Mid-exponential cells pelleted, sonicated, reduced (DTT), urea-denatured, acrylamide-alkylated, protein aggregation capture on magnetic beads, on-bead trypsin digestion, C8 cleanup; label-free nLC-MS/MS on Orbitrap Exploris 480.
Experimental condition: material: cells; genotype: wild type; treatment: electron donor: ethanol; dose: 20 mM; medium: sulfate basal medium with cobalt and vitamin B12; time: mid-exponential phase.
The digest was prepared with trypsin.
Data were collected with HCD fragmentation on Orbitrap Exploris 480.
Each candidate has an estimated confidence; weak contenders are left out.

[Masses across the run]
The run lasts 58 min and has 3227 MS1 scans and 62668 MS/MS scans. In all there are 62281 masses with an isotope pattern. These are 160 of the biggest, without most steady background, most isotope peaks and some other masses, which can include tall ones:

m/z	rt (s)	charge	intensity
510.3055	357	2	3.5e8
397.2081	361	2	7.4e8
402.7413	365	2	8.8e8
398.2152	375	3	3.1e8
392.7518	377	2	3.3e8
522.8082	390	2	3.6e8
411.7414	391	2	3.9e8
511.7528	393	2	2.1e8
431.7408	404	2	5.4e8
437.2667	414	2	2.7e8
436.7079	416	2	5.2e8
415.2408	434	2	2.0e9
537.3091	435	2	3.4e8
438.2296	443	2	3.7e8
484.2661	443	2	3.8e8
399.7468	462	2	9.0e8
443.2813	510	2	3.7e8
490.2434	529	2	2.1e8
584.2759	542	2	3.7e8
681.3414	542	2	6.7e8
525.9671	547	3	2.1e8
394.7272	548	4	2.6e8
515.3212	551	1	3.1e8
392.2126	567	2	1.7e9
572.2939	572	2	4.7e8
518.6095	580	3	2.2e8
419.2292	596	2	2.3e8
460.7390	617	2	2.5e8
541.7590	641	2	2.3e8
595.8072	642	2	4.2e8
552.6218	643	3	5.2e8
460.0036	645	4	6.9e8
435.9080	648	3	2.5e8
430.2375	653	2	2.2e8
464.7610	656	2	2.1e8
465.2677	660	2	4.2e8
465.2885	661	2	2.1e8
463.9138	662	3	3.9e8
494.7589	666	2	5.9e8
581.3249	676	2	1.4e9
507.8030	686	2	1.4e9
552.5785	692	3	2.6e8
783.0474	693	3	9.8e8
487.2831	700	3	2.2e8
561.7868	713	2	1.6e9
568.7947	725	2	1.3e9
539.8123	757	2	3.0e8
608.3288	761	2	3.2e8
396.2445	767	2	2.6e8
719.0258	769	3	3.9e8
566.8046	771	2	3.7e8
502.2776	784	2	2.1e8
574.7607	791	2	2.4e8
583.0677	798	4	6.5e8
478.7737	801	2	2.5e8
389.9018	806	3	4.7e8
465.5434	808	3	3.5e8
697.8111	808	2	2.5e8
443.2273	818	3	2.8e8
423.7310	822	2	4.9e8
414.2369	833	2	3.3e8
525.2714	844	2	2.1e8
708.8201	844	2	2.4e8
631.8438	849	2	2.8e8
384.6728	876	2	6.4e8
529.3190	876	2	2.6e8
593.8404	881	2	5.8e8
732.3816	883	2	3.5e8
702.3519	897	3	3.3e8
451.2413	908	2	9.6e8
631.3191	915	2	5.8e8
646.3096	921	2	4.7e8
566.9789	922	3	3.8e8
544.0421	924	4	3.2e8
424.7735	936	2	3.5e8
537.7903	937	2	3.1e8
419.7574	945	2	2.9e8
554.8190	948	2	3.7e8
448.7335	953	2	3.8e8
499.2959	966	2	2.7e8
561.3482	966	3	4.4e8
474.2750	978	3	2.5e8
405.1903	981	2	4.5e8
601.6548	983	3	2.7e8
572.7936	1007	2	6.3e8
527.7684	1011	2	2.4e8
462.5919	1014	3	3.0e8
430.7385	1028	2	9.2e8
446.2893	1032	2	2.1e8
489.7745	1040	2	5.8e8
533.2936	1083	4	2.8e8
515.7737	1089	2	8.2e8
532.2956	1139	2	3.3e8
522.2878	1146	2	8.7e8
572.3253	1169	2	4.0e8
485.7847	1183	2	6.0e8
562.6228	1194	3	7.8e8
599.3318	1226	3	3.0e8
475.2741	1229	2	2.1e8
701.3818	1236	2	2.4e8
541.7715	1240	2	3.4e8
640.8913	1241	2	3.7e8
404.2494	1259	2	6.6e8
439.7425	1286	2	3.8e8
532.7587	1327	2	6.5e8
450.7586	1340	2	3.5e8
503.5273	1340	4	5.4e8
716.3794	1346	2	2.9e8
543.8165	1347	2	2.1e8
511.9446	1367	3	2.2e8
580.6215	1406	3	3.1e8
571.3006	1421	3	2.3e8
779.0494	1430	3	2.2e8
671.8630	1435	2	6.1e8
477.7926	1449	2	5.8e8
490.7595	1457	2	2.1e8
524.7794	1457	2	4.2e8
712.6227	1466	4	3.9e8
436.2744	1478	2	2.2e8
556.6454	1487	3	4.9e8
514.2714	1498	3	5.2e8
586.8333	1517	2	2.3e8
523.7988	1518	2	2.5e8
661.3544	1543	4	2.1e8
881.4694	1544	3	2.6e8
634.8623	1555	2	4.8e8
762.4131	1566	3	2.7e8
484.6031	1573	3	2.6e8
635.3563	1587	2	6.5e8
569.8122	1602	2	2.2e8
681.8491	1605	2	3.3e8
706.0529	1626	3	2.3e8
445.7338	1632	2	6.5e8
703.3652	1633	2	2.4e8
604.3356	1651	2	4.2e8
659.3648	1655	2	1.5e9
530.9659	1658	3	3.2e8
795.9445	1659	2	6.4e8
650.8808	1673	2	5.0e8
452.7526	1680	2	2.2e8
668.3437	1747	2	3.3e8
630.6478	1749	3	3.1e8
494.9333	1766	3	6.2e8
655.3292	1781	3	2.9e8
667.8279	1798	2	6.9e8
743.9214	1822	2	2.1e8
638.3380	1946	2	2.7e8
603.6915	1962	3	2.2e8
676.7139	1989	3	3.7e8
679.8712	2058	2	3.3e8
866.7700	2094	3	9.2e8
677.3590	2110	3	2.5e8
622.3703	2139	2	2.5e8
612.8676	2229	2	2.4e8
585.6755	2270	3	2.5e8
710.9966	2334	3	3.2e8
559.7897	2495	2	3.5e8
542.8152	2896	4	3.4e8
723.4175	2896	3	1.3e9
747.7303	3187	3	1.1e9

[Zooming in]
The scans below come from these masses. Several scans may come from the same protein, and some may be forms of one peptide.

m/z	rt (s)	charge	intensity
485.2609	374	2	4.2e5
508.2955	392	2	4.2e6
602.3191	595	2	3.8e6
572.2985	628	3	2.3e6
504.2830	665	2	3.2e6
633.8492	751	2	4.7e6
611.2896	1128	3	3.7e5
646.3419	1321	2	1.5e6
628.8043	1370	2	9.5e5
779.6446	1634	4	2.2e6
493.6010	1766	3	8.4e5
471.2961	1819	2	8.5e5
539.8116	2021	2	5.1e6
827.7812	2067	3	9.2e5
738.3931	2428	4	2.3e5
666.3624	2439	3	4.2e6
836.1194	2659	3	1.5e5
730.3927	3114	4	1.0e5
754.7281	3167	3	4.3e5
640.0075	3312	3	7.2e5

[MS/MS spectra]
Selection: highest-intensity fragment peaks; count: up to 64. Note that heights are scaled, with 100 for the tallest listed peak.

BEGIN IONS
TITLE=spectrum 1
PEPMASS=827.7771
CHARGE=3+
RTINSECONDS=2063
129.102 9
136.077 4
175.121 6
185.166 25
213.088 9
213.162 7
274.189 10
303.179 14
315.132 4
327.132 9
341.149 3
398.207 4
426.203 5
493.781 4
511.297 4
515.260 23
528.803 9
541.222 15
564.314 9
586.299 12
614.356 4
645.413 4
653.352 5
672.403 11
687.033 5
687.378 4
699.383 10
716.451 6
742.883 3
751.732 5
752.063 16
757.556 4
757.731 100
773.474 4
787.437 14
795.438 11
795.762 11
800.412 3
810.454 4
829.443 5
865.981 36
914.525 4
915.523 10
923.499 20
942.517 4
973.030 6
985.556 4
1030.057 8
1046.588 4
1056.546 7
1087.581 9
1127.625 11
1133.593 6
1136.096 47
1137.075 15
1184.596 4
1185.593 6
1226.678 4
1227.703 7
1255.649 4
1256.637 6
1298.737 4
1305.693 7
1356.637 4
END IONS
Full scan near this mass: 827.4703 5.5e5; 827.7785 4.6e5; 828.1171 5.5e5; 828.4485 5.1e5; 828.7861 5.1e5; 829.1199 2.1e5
Matched peaks: [(515.260, "y4+"), (923.499, "y8-H2O+"), (303.179, "y2+"), (586.299, "y5+"), (1127.625, "b12+"), (699.383, "y6+"), (528.803, "b11++"), (564.314, "b12++"), (1056.546, "y9+"), (716.451, "b7+"), (175.121, "y1+"), (773.474, "b8+"), (1255.649, "y11+"), (985.556, "b10+"), (1184.596, "y10+"), (645.413, "b6+"), (315.132, "AQD internal"), (341.149, "PDQ internal")]
Best match: HPLLALAGPDAAVAQDLELAPDQR
Reliability: 99%
Protein: Endonuclease MutS2 (mutS2, A0A4P6HK61, Solidesulfovibrio carbinolicus)

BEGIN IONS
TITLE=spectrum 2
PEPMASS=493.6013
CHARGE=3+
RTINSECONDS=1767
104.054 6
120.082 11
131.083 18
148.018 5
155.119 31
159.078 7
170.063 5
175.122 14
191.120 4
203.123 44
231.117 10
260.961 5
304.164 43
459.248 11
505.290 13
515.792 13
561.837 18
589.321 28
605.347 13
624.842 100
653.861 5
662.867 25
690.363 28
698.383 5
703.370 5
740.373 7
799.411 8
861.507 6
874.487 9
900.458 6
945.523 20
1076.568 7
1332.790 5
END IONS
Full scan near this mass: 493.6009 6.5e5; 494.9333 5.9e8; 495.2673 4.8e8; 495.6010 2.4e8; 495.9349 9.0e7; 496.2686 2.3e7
Matched peaks: [(624.842, "y11++"), (203.123, "a2+"), (304.164, "y2+"), (589.321, "y10++"), (690.363, "y12++"), (131.083, "TG-CO internal"), (175.122, "y1+"), (515.792, "y9++"), (120.082, "Imm-F"), (459.248, "y8++"), (231.117, "b2+"), (799.411, "y7-NH3+"), (159.078, "TG internal"), (900.458, "y8-NH3+"), (104.054, "Imm-M")]
Best match: VMAFLTGLARDER
Reliability: 99%
Protein: Endonuclease MutS2 (mutS2, A0A4P6HK61, Solidesulfovibrio carbinolicus)

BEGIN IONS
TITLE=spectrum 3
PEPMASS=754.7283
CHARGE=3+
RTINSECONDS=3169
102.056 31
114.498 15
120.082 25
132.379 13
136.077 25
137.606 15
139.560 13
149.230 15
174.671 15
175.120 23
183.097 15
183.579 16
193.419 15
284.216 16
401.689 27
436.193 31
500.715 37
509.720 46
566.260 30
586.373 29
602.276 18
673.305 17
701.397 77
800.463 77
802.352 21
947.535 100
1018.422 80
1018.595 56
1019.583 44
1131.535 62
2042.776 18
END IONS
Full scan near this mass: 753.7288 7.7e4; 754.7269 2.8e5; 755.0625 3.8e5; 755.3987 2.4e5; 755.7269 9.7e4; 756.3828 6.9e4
Matched peaks: [(947.535, "y8+"), (1018.422, "b10+"), (701.397, "y6+"), (800.463, "y7+"), (509.720, "b10++"), (500.715, "b10-H2O++"), (102.056, "Imm-E"), (436.193, "b9-H2O++"), (566.260, "b11++"), (586.373, "y5+"), (120.082, "Imm-F"), (175.120, "y1+"), (802.352, "b8+"), (602.276, "b6+"), (673.305, "b7+")]
Best match: GMRADAAESELLAFVDNALLR
Reliability: 99%
Protein: Endonuclease MutS2 (mutS2, A0A4P6HK61, Solidesulfovibrio carbinolicus)

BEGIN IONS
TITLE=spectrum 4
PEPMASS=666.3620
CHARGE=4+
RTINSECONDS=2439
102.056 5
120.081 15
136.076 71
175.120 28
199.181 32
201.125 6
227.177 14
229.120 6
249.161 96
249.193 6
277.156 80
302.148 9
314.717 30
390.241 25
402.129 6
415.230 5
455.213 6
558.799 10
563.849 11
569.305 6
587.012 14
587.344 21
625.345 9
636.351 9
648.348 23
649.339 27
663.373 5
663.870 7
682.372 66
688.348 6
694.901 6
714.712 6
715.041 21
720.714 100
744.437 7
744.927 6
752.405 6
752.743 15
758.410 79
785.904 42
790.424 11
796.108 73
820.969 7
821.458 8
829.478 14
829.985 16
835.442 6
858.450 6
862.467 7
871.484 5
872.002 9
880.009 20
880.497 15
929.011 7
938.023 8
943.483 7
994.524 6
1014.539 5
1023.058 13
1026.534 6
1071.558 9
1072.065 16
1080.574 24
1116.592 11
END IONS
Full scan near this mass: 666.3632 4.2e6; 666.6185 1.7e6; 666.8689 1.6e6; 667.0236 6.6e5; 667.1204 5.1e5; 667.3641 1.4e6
Matched peaks: [(720.714, "y19+++"), (249.161, "a2+"), (277.156, "b2+"), (758.410, "y20+++"), (796.108, "y21+++"), (136.076, "Imm-Y"), (682.372, "y18+++"), (199.181, "LL-CO internal"), (314.717, "y5++"), (175.120, "y1+"), (390.241, "b3+"), (1080.574, "y19++"), (587.344, "y15+++ 13C"), (880.009, "y15++"), (1072.065, "y19-NH3++"), (829.985, "y14++ 13C"), (120.081, "Imm-F"), (829.478, "y14++"), (227.177, "LL internal"), (587.012, "y15+++"), (1023.058, "y18++"), (563.849, "y9++"), (1071.558, "y19-H2O++"), (625.345, "y16+++"), (820.969, "y14-NH3++"), (929.011, "y16-NH3++"), (744.437, "y12++"), (201.125, "LD-CO internal"), (694.901, "y11++"), (402.129, "DGND internal"), (229.120, "LD internal"), (871.484, "y15-NH3++"), (1014.539, "y18-NH3++"), (663.373, "y17+++")]
Best match: YLLLDGNDTGLVFDRLNDLALRR
Reliability: 90%
Protein: Endonuclease MutS2 (mutS2, A0A4P6HK61, Solidesulfovibrio carbinolicus)

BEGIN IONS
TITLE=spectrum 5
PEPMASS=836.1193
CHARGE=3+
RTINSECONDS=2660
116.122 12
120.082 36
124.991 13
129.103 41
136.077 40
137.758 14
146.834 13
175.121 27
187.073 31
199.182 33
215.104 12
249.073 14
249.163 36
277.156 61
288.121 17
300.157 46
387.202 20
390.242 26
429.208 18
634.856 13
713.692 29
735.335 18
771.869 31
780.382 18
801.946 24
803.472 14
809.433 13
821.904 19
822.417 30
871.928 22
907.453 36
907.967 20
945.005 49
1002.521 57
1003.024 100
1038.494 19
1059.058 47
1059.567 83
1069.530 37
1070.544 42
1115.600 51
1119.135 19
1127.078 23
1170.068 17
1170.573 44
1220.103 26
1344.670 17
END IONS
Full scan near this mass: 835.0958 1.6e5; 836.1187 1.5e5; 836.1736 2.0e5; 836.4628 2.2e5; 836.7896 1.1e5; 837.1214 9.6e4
Relative to scan 4, the neutral mass is about 156.08 Da lighter. The peaks in common include that scan's b2+, b3+ and y1+. Moved by the same mass, divided by the ion's charge: scan 4's y18++ to 945.005 (y17++ here), y19++ to 1002.521 (y18++ here).
Matched peaks: [(1003.024, "y18++ 13C"), (1059.567, "y19++ 13C"), (277.156, "b2+"), (1002.521, "y18++"), (1115.600, "y20++"), (945.005, "y17++"), (1059.058, "y19++"), (300.157, "DLA internal"), (136.077, "Imm-Y"), (249.163, "a2+"), (120.082, "Imm-F"), (175.121, "y1+"), (390.242, "b3+"), (801.946, "y14++"), (907.967, "y16-NH3++")]
Best match: YLLLDGNDTGLVFDRLNDLALR
Reliability: 90%
Protein: Endonuclease MutS2 (mutS2, A0A4P6HK61, Solidesulfovibrio carbinolicus)

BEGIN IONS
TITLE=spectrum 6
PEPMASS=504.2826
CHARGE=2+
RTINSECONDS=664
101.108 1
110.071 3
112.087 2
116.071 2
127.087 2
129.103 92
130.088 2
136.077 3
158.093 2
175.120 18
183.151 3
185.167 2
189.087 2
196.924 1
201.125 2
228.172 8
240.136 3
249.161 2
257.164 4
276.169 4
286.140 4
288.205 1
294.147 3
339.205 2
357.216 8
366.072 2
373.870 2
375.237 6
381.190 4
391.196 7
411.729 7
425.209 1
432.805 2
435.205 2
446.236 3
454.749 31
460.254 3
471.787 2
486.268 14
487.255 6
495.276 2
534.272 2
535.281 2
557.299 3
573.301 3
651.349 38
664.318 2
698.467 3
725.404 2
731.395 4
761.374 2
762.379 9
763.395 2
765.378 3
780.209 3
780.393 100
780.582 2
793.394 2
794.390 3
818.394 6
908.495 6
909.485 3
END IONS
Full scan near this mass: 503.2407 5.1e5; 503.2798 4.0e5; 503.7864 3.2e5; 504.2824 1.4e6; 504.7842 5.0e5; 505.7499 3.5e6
Matched peaks: [(780.393, "y6+"), (651.349, "y5+"), (454.749, "y7++"), (175.120, "y1+"), (486.268, "y4-H2O+"), (762.379, "y6-H2O+"), (357.216, "b3+"), (228.172, "b2+"), (391.196, "y3+"), (908.495, "y7+"), (487.255, "b4-NH3+"), (446.236, "y7-NH3++"), (158.093, "y1-NH3+"), (495.276, "parent-H2O++"), (201.125, "IS internal"), (112.087, "Imm-R-NH3"), (339.205, "b3-H2O+"), (101.108, "Imm-K")]
Best match: VKEFISER
Reliability: 98%
Protein: Endonuclease MutS2 (mutS2, A0A4P6HK61, Solidesulfovibrio carbinolicus)

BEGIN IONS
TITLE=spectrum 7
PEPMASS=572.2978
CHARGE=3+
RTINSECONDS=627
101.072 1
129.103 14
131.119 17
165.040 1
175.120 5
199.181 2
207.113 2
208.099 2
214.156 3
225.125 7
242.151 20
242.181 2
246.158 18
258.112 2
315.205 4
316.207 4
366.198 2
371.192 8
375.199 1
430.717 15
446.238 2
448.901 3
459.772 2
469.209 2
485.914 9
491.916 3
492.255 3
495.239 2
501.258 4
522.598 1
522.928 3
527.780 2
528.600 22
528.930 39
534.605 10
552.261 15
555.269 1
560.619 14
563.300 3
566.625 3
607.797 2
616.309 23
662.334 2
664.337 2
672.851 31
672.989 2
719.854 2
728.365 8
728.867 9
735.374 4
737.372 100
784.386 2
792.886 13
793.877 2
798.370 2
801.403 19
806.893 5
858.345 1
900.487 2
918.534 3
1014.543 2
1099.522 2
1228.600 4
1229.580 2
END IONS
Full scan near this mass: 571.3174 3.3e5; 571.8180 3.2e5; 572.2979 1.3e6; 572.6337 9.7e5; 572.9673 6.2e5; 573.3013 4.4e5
Matched peaks: [(737.372, "y12++"), (672.851, "y11++"), (616.309, "y10++"), (242.151, "b2+"), (801.403, "y13++"), (246.158, "y2+"), (430.717, "y7++"), (552.261, "y9++"), (792.886, "y13-NH3++"), (534.605, "y13+++"), (728.867, "y12-NH3++"), (728.365, "y12-H2O++"), (371.192, "b3+"), (225.125, "b2-NH3+"), (175.120, "y1+"), (735.374, "b12++"), (566.625, "parent-NH3+++"), (492.255, "y12+++ 13C"), (214.156, "a2+"), (448.901, "y11+++"), (491.916, "y12+++"), (258.112, "QE internal"), (446.238, "y4+"), (366.198, "y6++"), (664.337, "y11-NH3++"), (607.797, "y10-NH3++"), (662.334, "b11-NH3++"), (495.239, "y8++"), (375.199, "y3+"), (101.072, "Imm-Q")]
Best match: LQELKNEEREAEAR
Reliability: 99%
Protein: Endonuclease MutS2 (mutS2, A0A4P6HK61, Solidesulfovibrio carbinolicus)

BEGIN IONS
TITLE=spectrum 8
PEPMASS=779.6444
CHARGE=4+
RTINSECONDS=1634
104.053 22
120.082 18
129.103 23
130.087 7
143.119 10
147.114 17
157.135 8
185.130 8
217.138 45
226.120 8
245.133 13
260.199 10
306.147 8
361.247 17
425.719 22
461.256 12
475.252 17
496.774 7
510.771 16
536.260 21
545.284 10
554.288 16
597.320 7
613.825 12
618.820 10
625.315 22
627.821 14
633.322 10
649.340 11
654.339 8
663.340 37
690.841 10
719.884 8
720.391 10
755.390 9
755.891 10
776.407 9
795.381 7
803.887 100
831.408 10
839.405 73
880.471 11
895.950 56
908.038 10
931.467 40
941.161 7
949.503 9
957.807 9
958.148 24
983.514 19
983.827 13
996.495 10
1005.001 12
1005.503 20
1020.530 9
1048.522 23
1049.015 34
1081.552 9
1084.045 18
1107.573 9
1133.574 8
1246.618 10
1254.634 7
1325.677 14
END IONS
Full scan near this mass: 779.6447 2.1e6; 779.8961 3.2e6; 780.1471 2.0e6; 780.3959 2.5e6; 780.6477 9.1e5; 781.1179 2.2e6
Matched peaks: [(803.887, "y15++"), (839.405, "y16++"), (895.950, "y17++"), (217.138, "a2+"), (931.467, "y18++"), (663.340, "b12++"), (1049.015, "y20++ 13C"), (958.148, "y27+++ 13C"), (129.103, "y1-H2O+"), (1048.522, "y20++"), (625.315, "b5+"), (425.719, "b7++"), (104.053, "Imm-M"), (536.260, "y15+++"), (1005.503, "y19++ 13C"), (120.082, "Imm-F"), (1084.045, "y21++"), (361.247, "y3+"), (475.252, "b8++"), (147.114, "y1+"), (510.771, "b9++"), (554.288, "b10++"), (1325.677, "b12+"), (627.821, "b11++"), (245.133, "b2+"), (1005.001, "y19++"), (880.471, "y8+"), (260.199, "y2+"), (720.391, "b13++ 13C"), (545.284, "b10-H2O++"), (618.820, "b11-H2O++"), (996.495, "y19-NH3++"), (690.841, "y13++"), (633.322, "y12++"), (1107.573, "b10+"), (957.807, "y27+++"), (1020.530, "b9+"), (949.503, "b8+"), (226.120, "PQ internal"), (185.130, "AI internal"), (719.884, "b13++"), (157.135, "AI-CO internal"), (306.147, "ASF internal"), (654.339, "b12-H2O++"), (1133.574, "y22++"), (597.320, "a5+"), (795.381, "y15-NH3++"), (1254.634, "b11+"), (130.087, "y1-NH3+")]
Best match: MLKDHPQVASFAIAPEDRGGDGMTMVTLK
Reliability: 99%
Protein: Endonuclease MutS2 (mutS2, A0A4P6HK61, Solidesulfovibrio carbinolicus)

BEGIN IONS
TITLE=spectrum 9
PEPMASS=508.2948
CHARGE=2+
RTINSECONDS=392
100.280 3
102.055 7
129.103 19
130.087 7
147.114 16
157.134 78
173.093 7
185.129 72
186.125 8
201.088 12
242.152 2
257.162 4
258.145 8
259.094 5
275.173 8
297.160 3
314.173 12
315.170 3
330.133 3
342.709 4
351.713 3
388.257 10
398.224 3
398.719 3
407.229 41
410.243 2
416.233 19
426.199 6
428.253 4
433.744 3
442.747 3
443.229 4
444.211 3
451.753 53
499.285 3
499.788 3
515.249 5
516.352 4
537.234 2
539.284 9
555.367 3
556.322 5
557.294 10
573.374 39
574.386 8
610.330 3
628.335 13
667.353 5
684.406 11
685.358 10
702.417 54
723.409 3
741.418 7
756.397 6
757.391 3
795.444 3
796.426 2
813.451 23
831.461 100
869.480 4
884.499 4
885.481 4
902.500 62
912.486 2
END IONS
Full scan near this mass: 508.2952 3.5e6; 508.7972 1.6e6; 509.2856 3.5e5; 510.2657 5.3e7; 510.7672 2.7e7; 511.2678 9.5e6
Matched peaks: [(831.461, "y7+"), (157.134, "a2+"), (185.129, "b2+"), (902.500, "y8+"), (702.417, "y6+"), (451.753, "y8++"), (407.229, "y7-H2O++"), (573.374, "y5+"), (813.451, "y7-H2O+"), (416.233, "y7++"), (129.103, "y1-H2O+"), (147.114, "y1+"), (628.335, "b6+"), (314.173, "b3+"), (201.088, "AE internal"), (684.406, "y6-H2O+"), (388.257, "y3+"), (275.173, "y2+"), (258.145, "y2-NH3+"), (186.125, "GK internal"), (130.087, "y1-NH3+"), (173.093, "AE-CO internal"), (102.055, "Imm-E"), (741.418, "b7+"), (259.094, "EE internal"), (869.480, "b8+"), (428.253, "EGKI internal"), (257.162, "y2-H2O+"), (516.352, "y4+"), (342.709, "y6-H2O++"), (330.133, "AEE internal"), (499.788, "parent-H2O++ 13C"), (315.170, "EGK internal"), (499.285, "parent-H2O++"), (444.211, "EEGK internal"), (442.747, "y8-H2O++"), (351.713, "y6++"), (723.409, "b7-H2O+"), (242.152, "IQ internal")]
Best match: LAEEGKIQK
Reliability: 99%
Protein: Endonuclease MutS2 (mutS2, A0A4P6HK61, Solidesulfovibrio carbinolicus)

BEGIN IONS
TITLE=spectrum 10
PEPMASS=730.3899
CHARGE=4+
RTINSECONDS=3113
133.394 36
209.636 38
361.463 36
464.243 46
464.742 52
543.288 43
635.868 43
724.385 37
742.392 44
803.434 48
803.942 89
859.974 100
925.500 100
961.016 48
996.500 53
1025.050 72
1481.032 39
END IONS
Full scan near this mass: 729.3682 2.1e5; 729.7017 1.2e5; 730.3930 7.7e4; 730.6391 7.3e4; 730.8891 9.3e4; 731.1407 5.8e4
Matched peaks: [(925.500, "y16++"), (859.974, "y15++"), (803.942, "y14++ 13C"), (1025.050, "y19++"), (464.742, "b9++ 13C"), (803.434, "y14++"), (961.016, "y17++"), (464.243, "b9++"), (742.392, "b7+"), (543.288, "b5+"), (724.385, "b7-H2O+")]
Best match: RSDLAAQQGAAMLTALETLGDRVFEVR
Reliability: 90%
Protein: histidine kinase (C3Y92_03230, A0A4P6HIF2, Solidesulfovibrio carbinolicus)

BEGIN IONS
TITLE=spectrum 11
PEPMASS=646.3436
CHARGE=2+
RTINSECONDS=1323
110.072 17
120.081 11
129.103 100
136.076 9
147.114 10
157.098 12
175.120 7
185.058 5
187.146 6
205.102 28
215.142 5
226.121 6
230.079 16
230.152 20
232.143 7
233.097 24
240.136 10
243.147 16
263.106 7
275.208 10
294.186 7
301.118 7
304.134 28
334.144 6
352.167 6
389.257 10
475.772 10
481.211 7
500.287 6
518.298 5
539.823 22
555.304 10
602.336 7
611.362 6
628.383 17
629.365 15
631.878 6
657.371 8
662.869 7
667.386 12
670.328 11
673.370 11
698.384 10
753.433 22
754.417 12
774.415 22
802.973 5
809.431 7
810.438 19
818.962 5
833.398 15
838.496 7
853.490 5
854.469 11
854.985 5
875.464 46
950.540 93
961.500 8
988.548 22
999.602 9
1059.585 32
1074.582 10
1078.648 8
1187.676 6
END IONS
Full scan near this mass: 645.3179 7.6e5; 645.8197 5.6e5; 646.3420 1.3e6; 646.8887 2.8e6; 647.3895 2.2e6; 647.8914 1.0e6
Matched peaks: [(875.464, "y8+"), (1059.585, "y10+"), (304.134, "b3+"), (205.102, "a2+"), (233.097, "b2+"), (988.548, "y9+"), (774.415, "y7+"), (673.370, "y6+"), (175.120, "y1+")]
Best match: TMALTTANEALR
Reliability: 99%
Protein: histidine kinase (C3Y92_03230, A0A4P6HIF2, Solidesulfovibrio carbinolicus)
Probable second peptide in the scan: ITKPVSPYIFK (2+, m/z 646.89): y1+ 147.114, b2+ 215.142, y2+ 294.186, y5+ 667.386, y6+ 754.417, y7+ 853.490, y8+ 950.540

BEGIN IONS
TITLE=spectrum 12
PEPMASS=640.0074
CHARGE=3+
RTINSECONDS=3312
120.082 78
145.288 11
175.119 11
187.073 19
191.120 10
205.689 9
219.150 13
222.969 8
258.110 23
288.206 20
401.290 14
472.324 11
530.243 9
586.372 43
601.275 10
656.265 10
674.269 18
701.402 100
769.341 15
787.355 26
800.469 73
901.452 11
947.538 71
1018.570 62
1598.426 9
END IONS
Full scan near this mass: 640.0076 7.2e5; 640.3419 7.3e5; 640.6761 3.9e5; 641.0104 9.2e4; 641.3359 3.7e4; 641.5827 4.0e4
Compared with scan 3, this peptide measures about 344.16 Da lighter. The peaks in common include that scan's y1+, y5+, y6+, y7+ and y8+. Moved by the same mass: scan 3's b6+ to 258.110 (b3+ here), b10+ to 674.269 (b7+ here).
Matched peaks: [(701.402, "y6+"), (120.082, "Imm-F"), (800.469, "y7+"), (947.538, "y8+"), (1018.570, "y9+"), (586.372, "y5+"), (787.355, "b8+"), (258.110, "b3+"), (288.206, "y2+"), (187.073, "b2+"), (674.269, "b7+"), (769.341, "b8-H2O+"), (401.290, "y3+"), (472.324, "y4+"), (175.119, "y1+"), (656.265, "b7-H2O+")]
Best match: ADAAESELLAFVDNALLR
Reliability: 99%
Protein: Endonuclease MutS2 (mutS2, A0A4P6HK61, Solidesulfovibrio carbinolicus)

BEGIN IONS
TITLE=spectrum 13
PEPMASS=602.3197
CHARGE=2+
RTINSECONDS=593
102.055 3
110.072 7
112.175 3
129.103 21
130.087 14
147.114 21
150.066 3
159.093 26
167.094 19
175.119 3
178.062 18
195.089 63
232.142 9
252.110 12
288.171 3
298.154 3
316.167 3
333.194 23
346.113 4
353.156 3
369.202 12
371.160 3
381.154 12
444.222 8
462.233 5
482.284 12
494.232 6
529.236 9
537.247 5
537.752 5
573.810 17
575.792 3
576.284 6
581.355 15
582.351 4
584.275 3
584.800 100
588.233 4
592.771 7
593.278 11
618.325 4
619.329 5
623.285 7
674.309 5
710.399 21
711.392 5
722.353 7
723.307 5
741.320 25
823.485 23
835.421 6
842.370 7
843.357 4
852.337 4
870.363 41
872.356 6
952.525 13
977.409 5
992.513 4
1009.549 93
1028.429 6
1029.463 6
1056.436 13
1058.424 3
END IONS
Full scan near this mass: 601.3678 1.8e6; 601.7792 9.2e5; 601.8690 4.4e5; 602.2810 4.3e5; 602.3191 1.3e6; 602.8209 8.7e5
Matched peaks: [(1009.549, "y9+"), (195.089, "b2+"), (823.485, "y7+"), (710.399, "y6+"), (167.094, "a2+"), (573.810, "y10++"), (581.355, "y5+"), (952.525, "y8+"), (482.284, "y4+"), (252.110, "b3+"), (381.154, "b4+"), (369.202, "y3+"), (232.142, "y2+"), (623.285, "b6+"), (722.353, "b7+"), (110.072, "Imm-H"), (494.232, "b5+"), (992.513, "y9-NH3+"), (175.119, "y1+"), (353.156, "a4+"), (102.055, "Imm-E")]
Best match: GHGELEVIHGR
Reliability: 99%
Protein: Endonuclease MutS2 (mutS2, A0A4P6HK61, Solidesulfovibrio carbinolicus)

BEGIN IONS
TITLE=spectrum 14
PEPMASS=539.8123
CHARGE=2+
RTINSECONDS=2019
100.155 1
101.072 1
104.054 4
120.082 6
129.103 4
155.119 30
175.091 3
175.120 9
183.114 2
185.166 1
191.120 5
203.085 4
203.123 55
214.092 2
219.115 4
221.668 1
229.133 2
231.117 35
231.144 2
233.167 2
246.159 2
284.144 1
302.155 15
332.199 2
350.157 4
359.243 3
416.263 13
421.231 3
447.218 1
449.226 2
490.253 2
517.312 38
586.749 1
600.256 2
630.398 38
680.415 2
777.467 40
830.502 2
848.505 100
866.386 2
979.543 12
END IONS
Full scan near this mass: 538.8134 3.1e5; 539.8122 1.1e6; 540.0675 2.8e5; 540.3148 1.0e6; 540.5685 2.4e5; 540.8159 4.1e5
Matched peaks: [(848.505, "y8+"), (203.123, "a2+"), (777.467, "y7+"), (517.312, "y5+"), (630.398, "y6+"), (231.117, "b2+"), (302.155, "b3+"), (416.263, "y4+"), (979.543, "y9+"), (175.120, "y1+"), (120.082, "Imm-F"), (191.120, "AF-CO internal"), (350.157, "MAF internal"), (203.085, "MA internal"), (219.115, "AF internal"), (104.054, "Imm-M"), (175.091, "MA-CO internal"), (359.243, "y3+"), (421.231, "a4+"), (246.159, "y2+"), (332.199, "AFL internal"), (449.226, "b4+"), (229.133, "y2-NH3+"), (284.144, "b3-H2O+")]
Best match: VMAFLTGLAR
Reliability: 99%
Protein: Endonuclease MutS2 (mutS2, A0A4P6HK61, Solidesulfovibrio carbinolicus)

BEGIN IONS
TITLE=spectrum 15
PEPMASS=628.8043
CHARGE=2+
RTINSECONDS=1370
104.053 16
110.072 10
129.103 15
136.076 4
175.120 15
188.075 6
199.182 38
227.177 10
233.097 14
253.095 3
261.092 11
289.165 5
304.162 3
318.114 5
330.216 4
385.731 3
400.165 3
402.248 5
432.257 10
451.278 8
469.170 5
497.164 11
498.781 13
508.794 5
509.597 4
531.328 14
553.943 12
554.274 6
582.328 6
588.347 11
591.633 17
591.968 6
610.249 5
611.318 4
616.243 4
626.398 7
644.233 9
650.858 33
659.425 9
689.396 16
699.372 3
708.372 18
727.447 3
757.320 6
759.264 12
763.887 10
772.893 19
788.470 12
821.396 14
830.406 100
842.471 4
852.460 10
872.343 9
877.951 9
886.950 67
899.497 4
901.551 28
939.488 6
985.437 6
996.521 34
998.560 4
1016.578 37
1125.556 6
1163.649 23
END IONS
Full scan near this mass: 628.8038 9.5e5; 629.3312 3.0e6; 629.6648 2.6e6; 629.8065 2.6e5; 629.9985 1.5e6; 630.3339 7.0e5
Matched peaks: [(996.521, "y10+"), (689.396, "y7+"), (104.053, "Imm-M"), (175.120, "y1+"), (233.097, "a2+"), (261.092, "b2+"), (588.347, "y6+"), (852.460, "y8+"), (1125.556, "y11+"), (939.488, "y9+"), (554.274, "y11-H2O++"), (402.248, "y4+"), (318.114, "b3+"), (289.165, "y3+"), (136.076, "Imm-Y")]
Best match: MEGSYTSVLGGR
Reliability: 99%
Protein: histidine kinase (C3Y92_03230, A0A4P6HIF2, Solidesulfovibrio carbinolicus)
Probable second peptide in the scan: ILDEDHFDLEKVKER (3+, m/z 629.33): b2+ 227.177, y2+ 304.162, y3+ 432.257, y4+ 531.328, y5+ 659.425, y6+ 788.470, y7+ 901.551, b8+ 985.437, y8+ 1016.578, y9+ 1163.649

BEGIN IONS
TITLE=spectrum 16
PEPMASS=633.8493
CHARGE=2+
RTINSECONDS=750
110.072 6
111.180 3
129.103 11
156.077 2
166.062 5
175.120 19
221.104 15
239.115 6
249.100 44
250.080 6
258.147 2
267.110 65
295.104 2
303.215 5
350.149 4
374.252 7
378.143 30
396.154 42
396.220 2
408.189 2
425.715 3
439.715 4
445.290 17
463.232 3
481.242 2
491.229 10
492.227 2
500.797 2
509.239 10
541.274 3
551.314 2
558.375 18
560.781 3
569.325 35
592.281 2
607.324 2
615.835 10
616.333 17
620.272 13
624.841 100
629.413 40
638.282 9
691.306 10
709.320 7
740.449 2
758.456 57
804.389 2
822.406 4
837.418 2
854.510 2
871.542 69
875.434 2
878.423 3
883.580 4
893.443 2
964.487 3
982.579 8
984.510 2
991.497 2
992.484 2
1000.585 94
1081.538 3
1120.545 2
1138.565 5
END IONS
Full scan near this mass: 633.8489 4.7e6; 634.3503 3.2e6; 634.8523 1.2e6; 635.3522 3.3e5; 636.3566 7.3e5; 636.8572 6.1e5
Matched peaks: [(624.841, "parent-H2O++"), (1000.585, "y9+"), (871.542, "y8+"), (267.110, "b2+"), (758.456, "y7+"), (249.100, "b2-H2O+"), (396.154, "b3+"), (629.413, "y6+"), (569.325, "y10++"), (378.143, "b3-H2O+"), (175.120, "y1+"), (558.375, "y5+"), (445.290, "y4+"), (620.272, "b5-H2O+"), (691.306, "b6-H2O+"), (491.229, "b4-H2O+"), (509.239, "b4+"), (638.282, "b5+"), (982.579, "y9-H2O+"), (374.252, "y3+"), (709.320, "b6+"), (110.072, "Imm-H"), (239.115, "a2+"), (303.215, "y2+"), (822.406, "b7+"), (964.487, "b9+"), (875.434, "b8-H2O+"), (893.443, "b8+"), (500.797, "y9++"), (854.510, "y8-NH3+"), (481.242, "a4+"), (804.389, "b7-H2O+"), (740.449, "y7-H2O+")]
Best match: EHELEALAAKR
Reliability: 99%
Protein: Endonuclease MutS2 (mutS2, A0A4P6HK61, Solidesulfovibrio carbinolicus)

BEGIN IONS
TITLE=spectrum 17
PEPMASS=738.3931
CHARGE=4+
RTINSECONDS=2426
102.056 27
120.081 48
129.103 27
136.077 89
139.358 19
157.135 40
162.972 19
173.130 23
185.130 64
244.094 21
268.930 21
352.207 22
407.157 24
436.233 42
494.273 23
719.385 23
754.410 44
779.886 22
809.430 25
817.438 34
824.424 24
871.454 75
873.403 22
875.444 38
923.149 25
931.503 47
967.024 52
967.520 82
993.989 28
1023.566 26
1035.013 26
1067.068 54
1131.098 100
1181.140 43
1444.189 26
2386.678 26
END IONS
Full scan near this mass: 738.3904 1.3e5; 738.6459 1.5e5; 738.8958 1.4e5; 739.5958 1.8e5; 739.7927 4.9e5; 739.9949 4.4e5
Matched peaks: [(1131.098, "y21++"), (136.077, "Imm-Y"), (967.520, "y8-NH3+"), (871.454, "y7+"), (185.130, "b2+"), (1067.068, "y19++"), (967.024, "y17++"), (931.503, "y16++"), (754.410, "y21+++"), (436.233, "y7++"), (157.135, "a2+"), (817.438, "y14++"), (102.056, "Imm-E"), (1023.566, "y18++"), (407.157, "YDQ internal"), (244.094, "DQ internal")]
Best match: LAYDQVGASIALDVAREHGLPEDILER
Reliability: 90%
Protein: Endonuclease MutS2 (mutS2, A0A4P6HK61, Solidesulfovibrio carbinolicus)

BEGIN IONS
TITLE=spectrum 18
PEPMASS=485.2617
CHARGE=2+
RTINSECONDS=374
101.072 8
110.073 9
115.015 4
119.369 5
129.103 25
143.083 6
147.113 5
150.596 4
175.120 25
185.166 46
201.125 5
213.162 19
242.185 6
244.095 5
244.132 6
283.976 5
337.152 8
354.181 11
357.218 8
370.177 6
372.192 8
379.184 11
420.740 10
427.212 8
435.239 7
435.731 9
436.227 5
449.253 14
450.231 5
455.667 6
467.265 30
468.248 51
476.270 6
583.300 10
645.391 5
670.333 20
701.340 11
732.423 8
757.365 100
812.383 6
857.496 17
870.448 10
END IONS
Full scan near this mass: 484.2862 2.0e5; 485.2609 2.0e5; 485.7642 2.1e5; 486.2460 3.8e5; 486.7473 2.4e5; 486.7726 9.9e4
Matched peaks: [(757.365, "y7+"), (185.166, "a2+"), (175.120, "y1+"), (670.333, "y6+"), (213.162, "b2+"), (379.184, "y7++"), (583.300, "y5+"), (870.448, "y8+"), (435.731, "y8++"), (110.073, "Imm-H"), (427.212, "y3+"), (370.177, "y7-H2O++"), (244.132, "SGV internal"), (201.125, "LS internal")]
Best match: VLSSGVHDR
Reliability: 99%
Protein: histidine kinase (C3Y92_03230, A0A4P6HIF2, Solidesulfovibrio carbinolicus)

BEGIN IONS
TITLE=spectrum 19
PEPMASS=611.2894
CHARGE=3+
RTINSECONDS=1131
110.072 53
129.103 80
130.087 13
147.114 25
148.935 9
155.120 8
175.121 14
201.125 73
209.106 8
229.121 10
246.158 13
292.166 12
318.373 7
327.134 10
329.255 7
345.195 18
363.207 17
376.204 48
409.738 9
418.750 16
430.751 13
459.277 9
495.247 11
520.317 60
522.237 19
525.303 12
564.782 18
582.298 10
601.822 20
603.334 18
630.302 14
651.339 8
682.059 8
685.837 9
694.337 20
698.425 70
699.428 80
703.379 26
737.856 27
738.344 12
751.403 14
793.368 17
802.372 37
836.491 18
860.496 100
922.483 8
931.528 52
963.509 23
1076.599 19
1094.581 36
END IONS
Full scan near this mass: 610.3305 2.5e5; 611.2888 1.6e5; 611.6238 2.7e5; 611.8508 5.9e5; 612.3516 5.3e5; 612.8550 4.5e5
Matched peaks: [(201.125, "a2+"), (110.072, "Imm-H"), (376.204, "y6++"), (802.372, "y13++"), (737.856, "y12++"), (694.337, "y11++"), (564.782, "y9++"), (793.368, "y13-H2O++"), (630.302, "y10++"), (175.121, "y1+"), (751.403, "y6+"), (229.121, "b2+")]
Best match: DIESQMYVDPADRHR
Reliability: 99%
Protein: histidine kinase (C3Y92_03230, A0A4P6HIF2, Solidesulfovibrio carbinolicus)
Probable second peptide in the scan: KYAPSGVPYLK (2+, m/z 611.85): y1+ 147.114, b2+ 292.166, b3+ 363.207, y4+ 520.317, b7+ 703.379, y8+ 860.496, y9+ 931.528

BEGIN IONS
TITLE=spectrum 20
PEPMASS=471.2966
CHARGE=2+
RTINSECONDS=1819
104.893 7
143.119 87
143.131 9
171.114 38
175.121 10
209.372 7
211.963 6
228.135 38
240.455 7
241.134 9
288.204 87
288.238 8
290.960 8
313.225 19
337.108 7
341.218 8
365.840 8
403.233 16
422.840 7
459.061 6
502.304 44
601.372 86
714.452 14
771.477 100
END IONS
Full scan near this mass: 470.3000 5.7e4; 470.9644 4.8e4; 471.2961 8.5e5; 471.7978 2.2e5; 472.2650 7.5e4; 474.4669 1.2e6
Matched peaks: [(771.477, "y7+"), (288.204, "y2+"), (143.119, "a2+"), (601.372, "y5+"), (502.304, "y4+"), (228.135, "b3+"), (171.114, "b2+"), (313.225, "a4+"), (403.233, "y3+"), (714.452, "y6+"), (175.121, "y1+"), (341.218, "b4+")]
Best match: GLGLVVDLR
Reliability: 99%
Protein: Endonuclease MutS2 (mutS2, A0A4P6HK61, Solidesulfovibrio carbinolicus)

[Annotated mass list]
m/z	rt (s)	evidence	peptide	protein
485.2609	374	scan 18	VLSSGVHDR	histidine kinase (A0A4P6HIF2)
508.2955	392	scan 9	LAEEGKIQK	mutS2
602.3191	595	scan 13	GHGELEVIHGR	mutS2
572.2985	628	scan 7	LQELKNEEREAEAR	mutS2
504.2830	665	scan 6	VKEFISER	mutS2
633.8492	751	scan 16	EHELEALAAKR	mutS2
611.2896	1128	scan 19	DIESQMYVDPADRHR	histidine kinase (A0A4P6HIF2)
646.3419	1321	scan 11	TMALTTANEALR	histidine kinase (A0A4P6HIF2)
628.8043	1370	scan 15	MEGSYTSVLGGR	histidine kinase (A0A4P6HIF2)
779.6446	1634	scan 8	MLKDHPQVASFAIAPEDRGGDGMTMVTLK	mutS2
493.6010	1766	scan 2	VMAFLTGLARDER	mutS2
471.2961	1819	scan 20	GLGLVVDLR	mutS2
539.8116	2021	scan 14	VMAFLTGLAR	mutS2
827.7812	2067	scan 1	HPLLALAGPDAAVAQDLELAPDQR	mutS2
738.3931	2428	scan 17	LAYDQVGASIALDVAREHGLPEDILER	mutS2
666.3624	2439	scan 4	YLLLDGNDTGLVFDRLNDLALRR	mutS2
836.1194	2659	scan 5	YLLLDGNDTGLVFDRLNDLALR	mutS2
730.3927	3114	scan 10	RSDLAAQQGAAMLTALETLGDRVFEVR	histidine kinase (A0A4P6HIF2)
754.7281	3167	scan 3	GMRADAAESELLAFVDNALLR	mutS2
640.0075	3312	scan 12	ADAAESELLAFVDNALLR	mutS2

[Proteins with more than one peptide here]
- Scans 1, 2, 3, 4, 5, 6, 7, 8, 9, 12, 13, 14, 16, 17 and 20: 15 peptides of Endonuclease MutS2 (mutS2, A0A4P6HK61, Solidesulfovibrio carbinolicus). These scans cover residues 168-175, 233-259, 305-328, 480-506, 510-552, 693-733 and 745-773 of its 773 residues.
- Scans 10, 11, 15, 18 and 19: 5 peptides of histidine kinase (C3Y92_03230, A0A4P6HIF2, Solidesulfovibrio carbinolicus). These scans cover residues 316-327, 390-416, 498-512, 647-658 and 743-751 of its 1176 residues.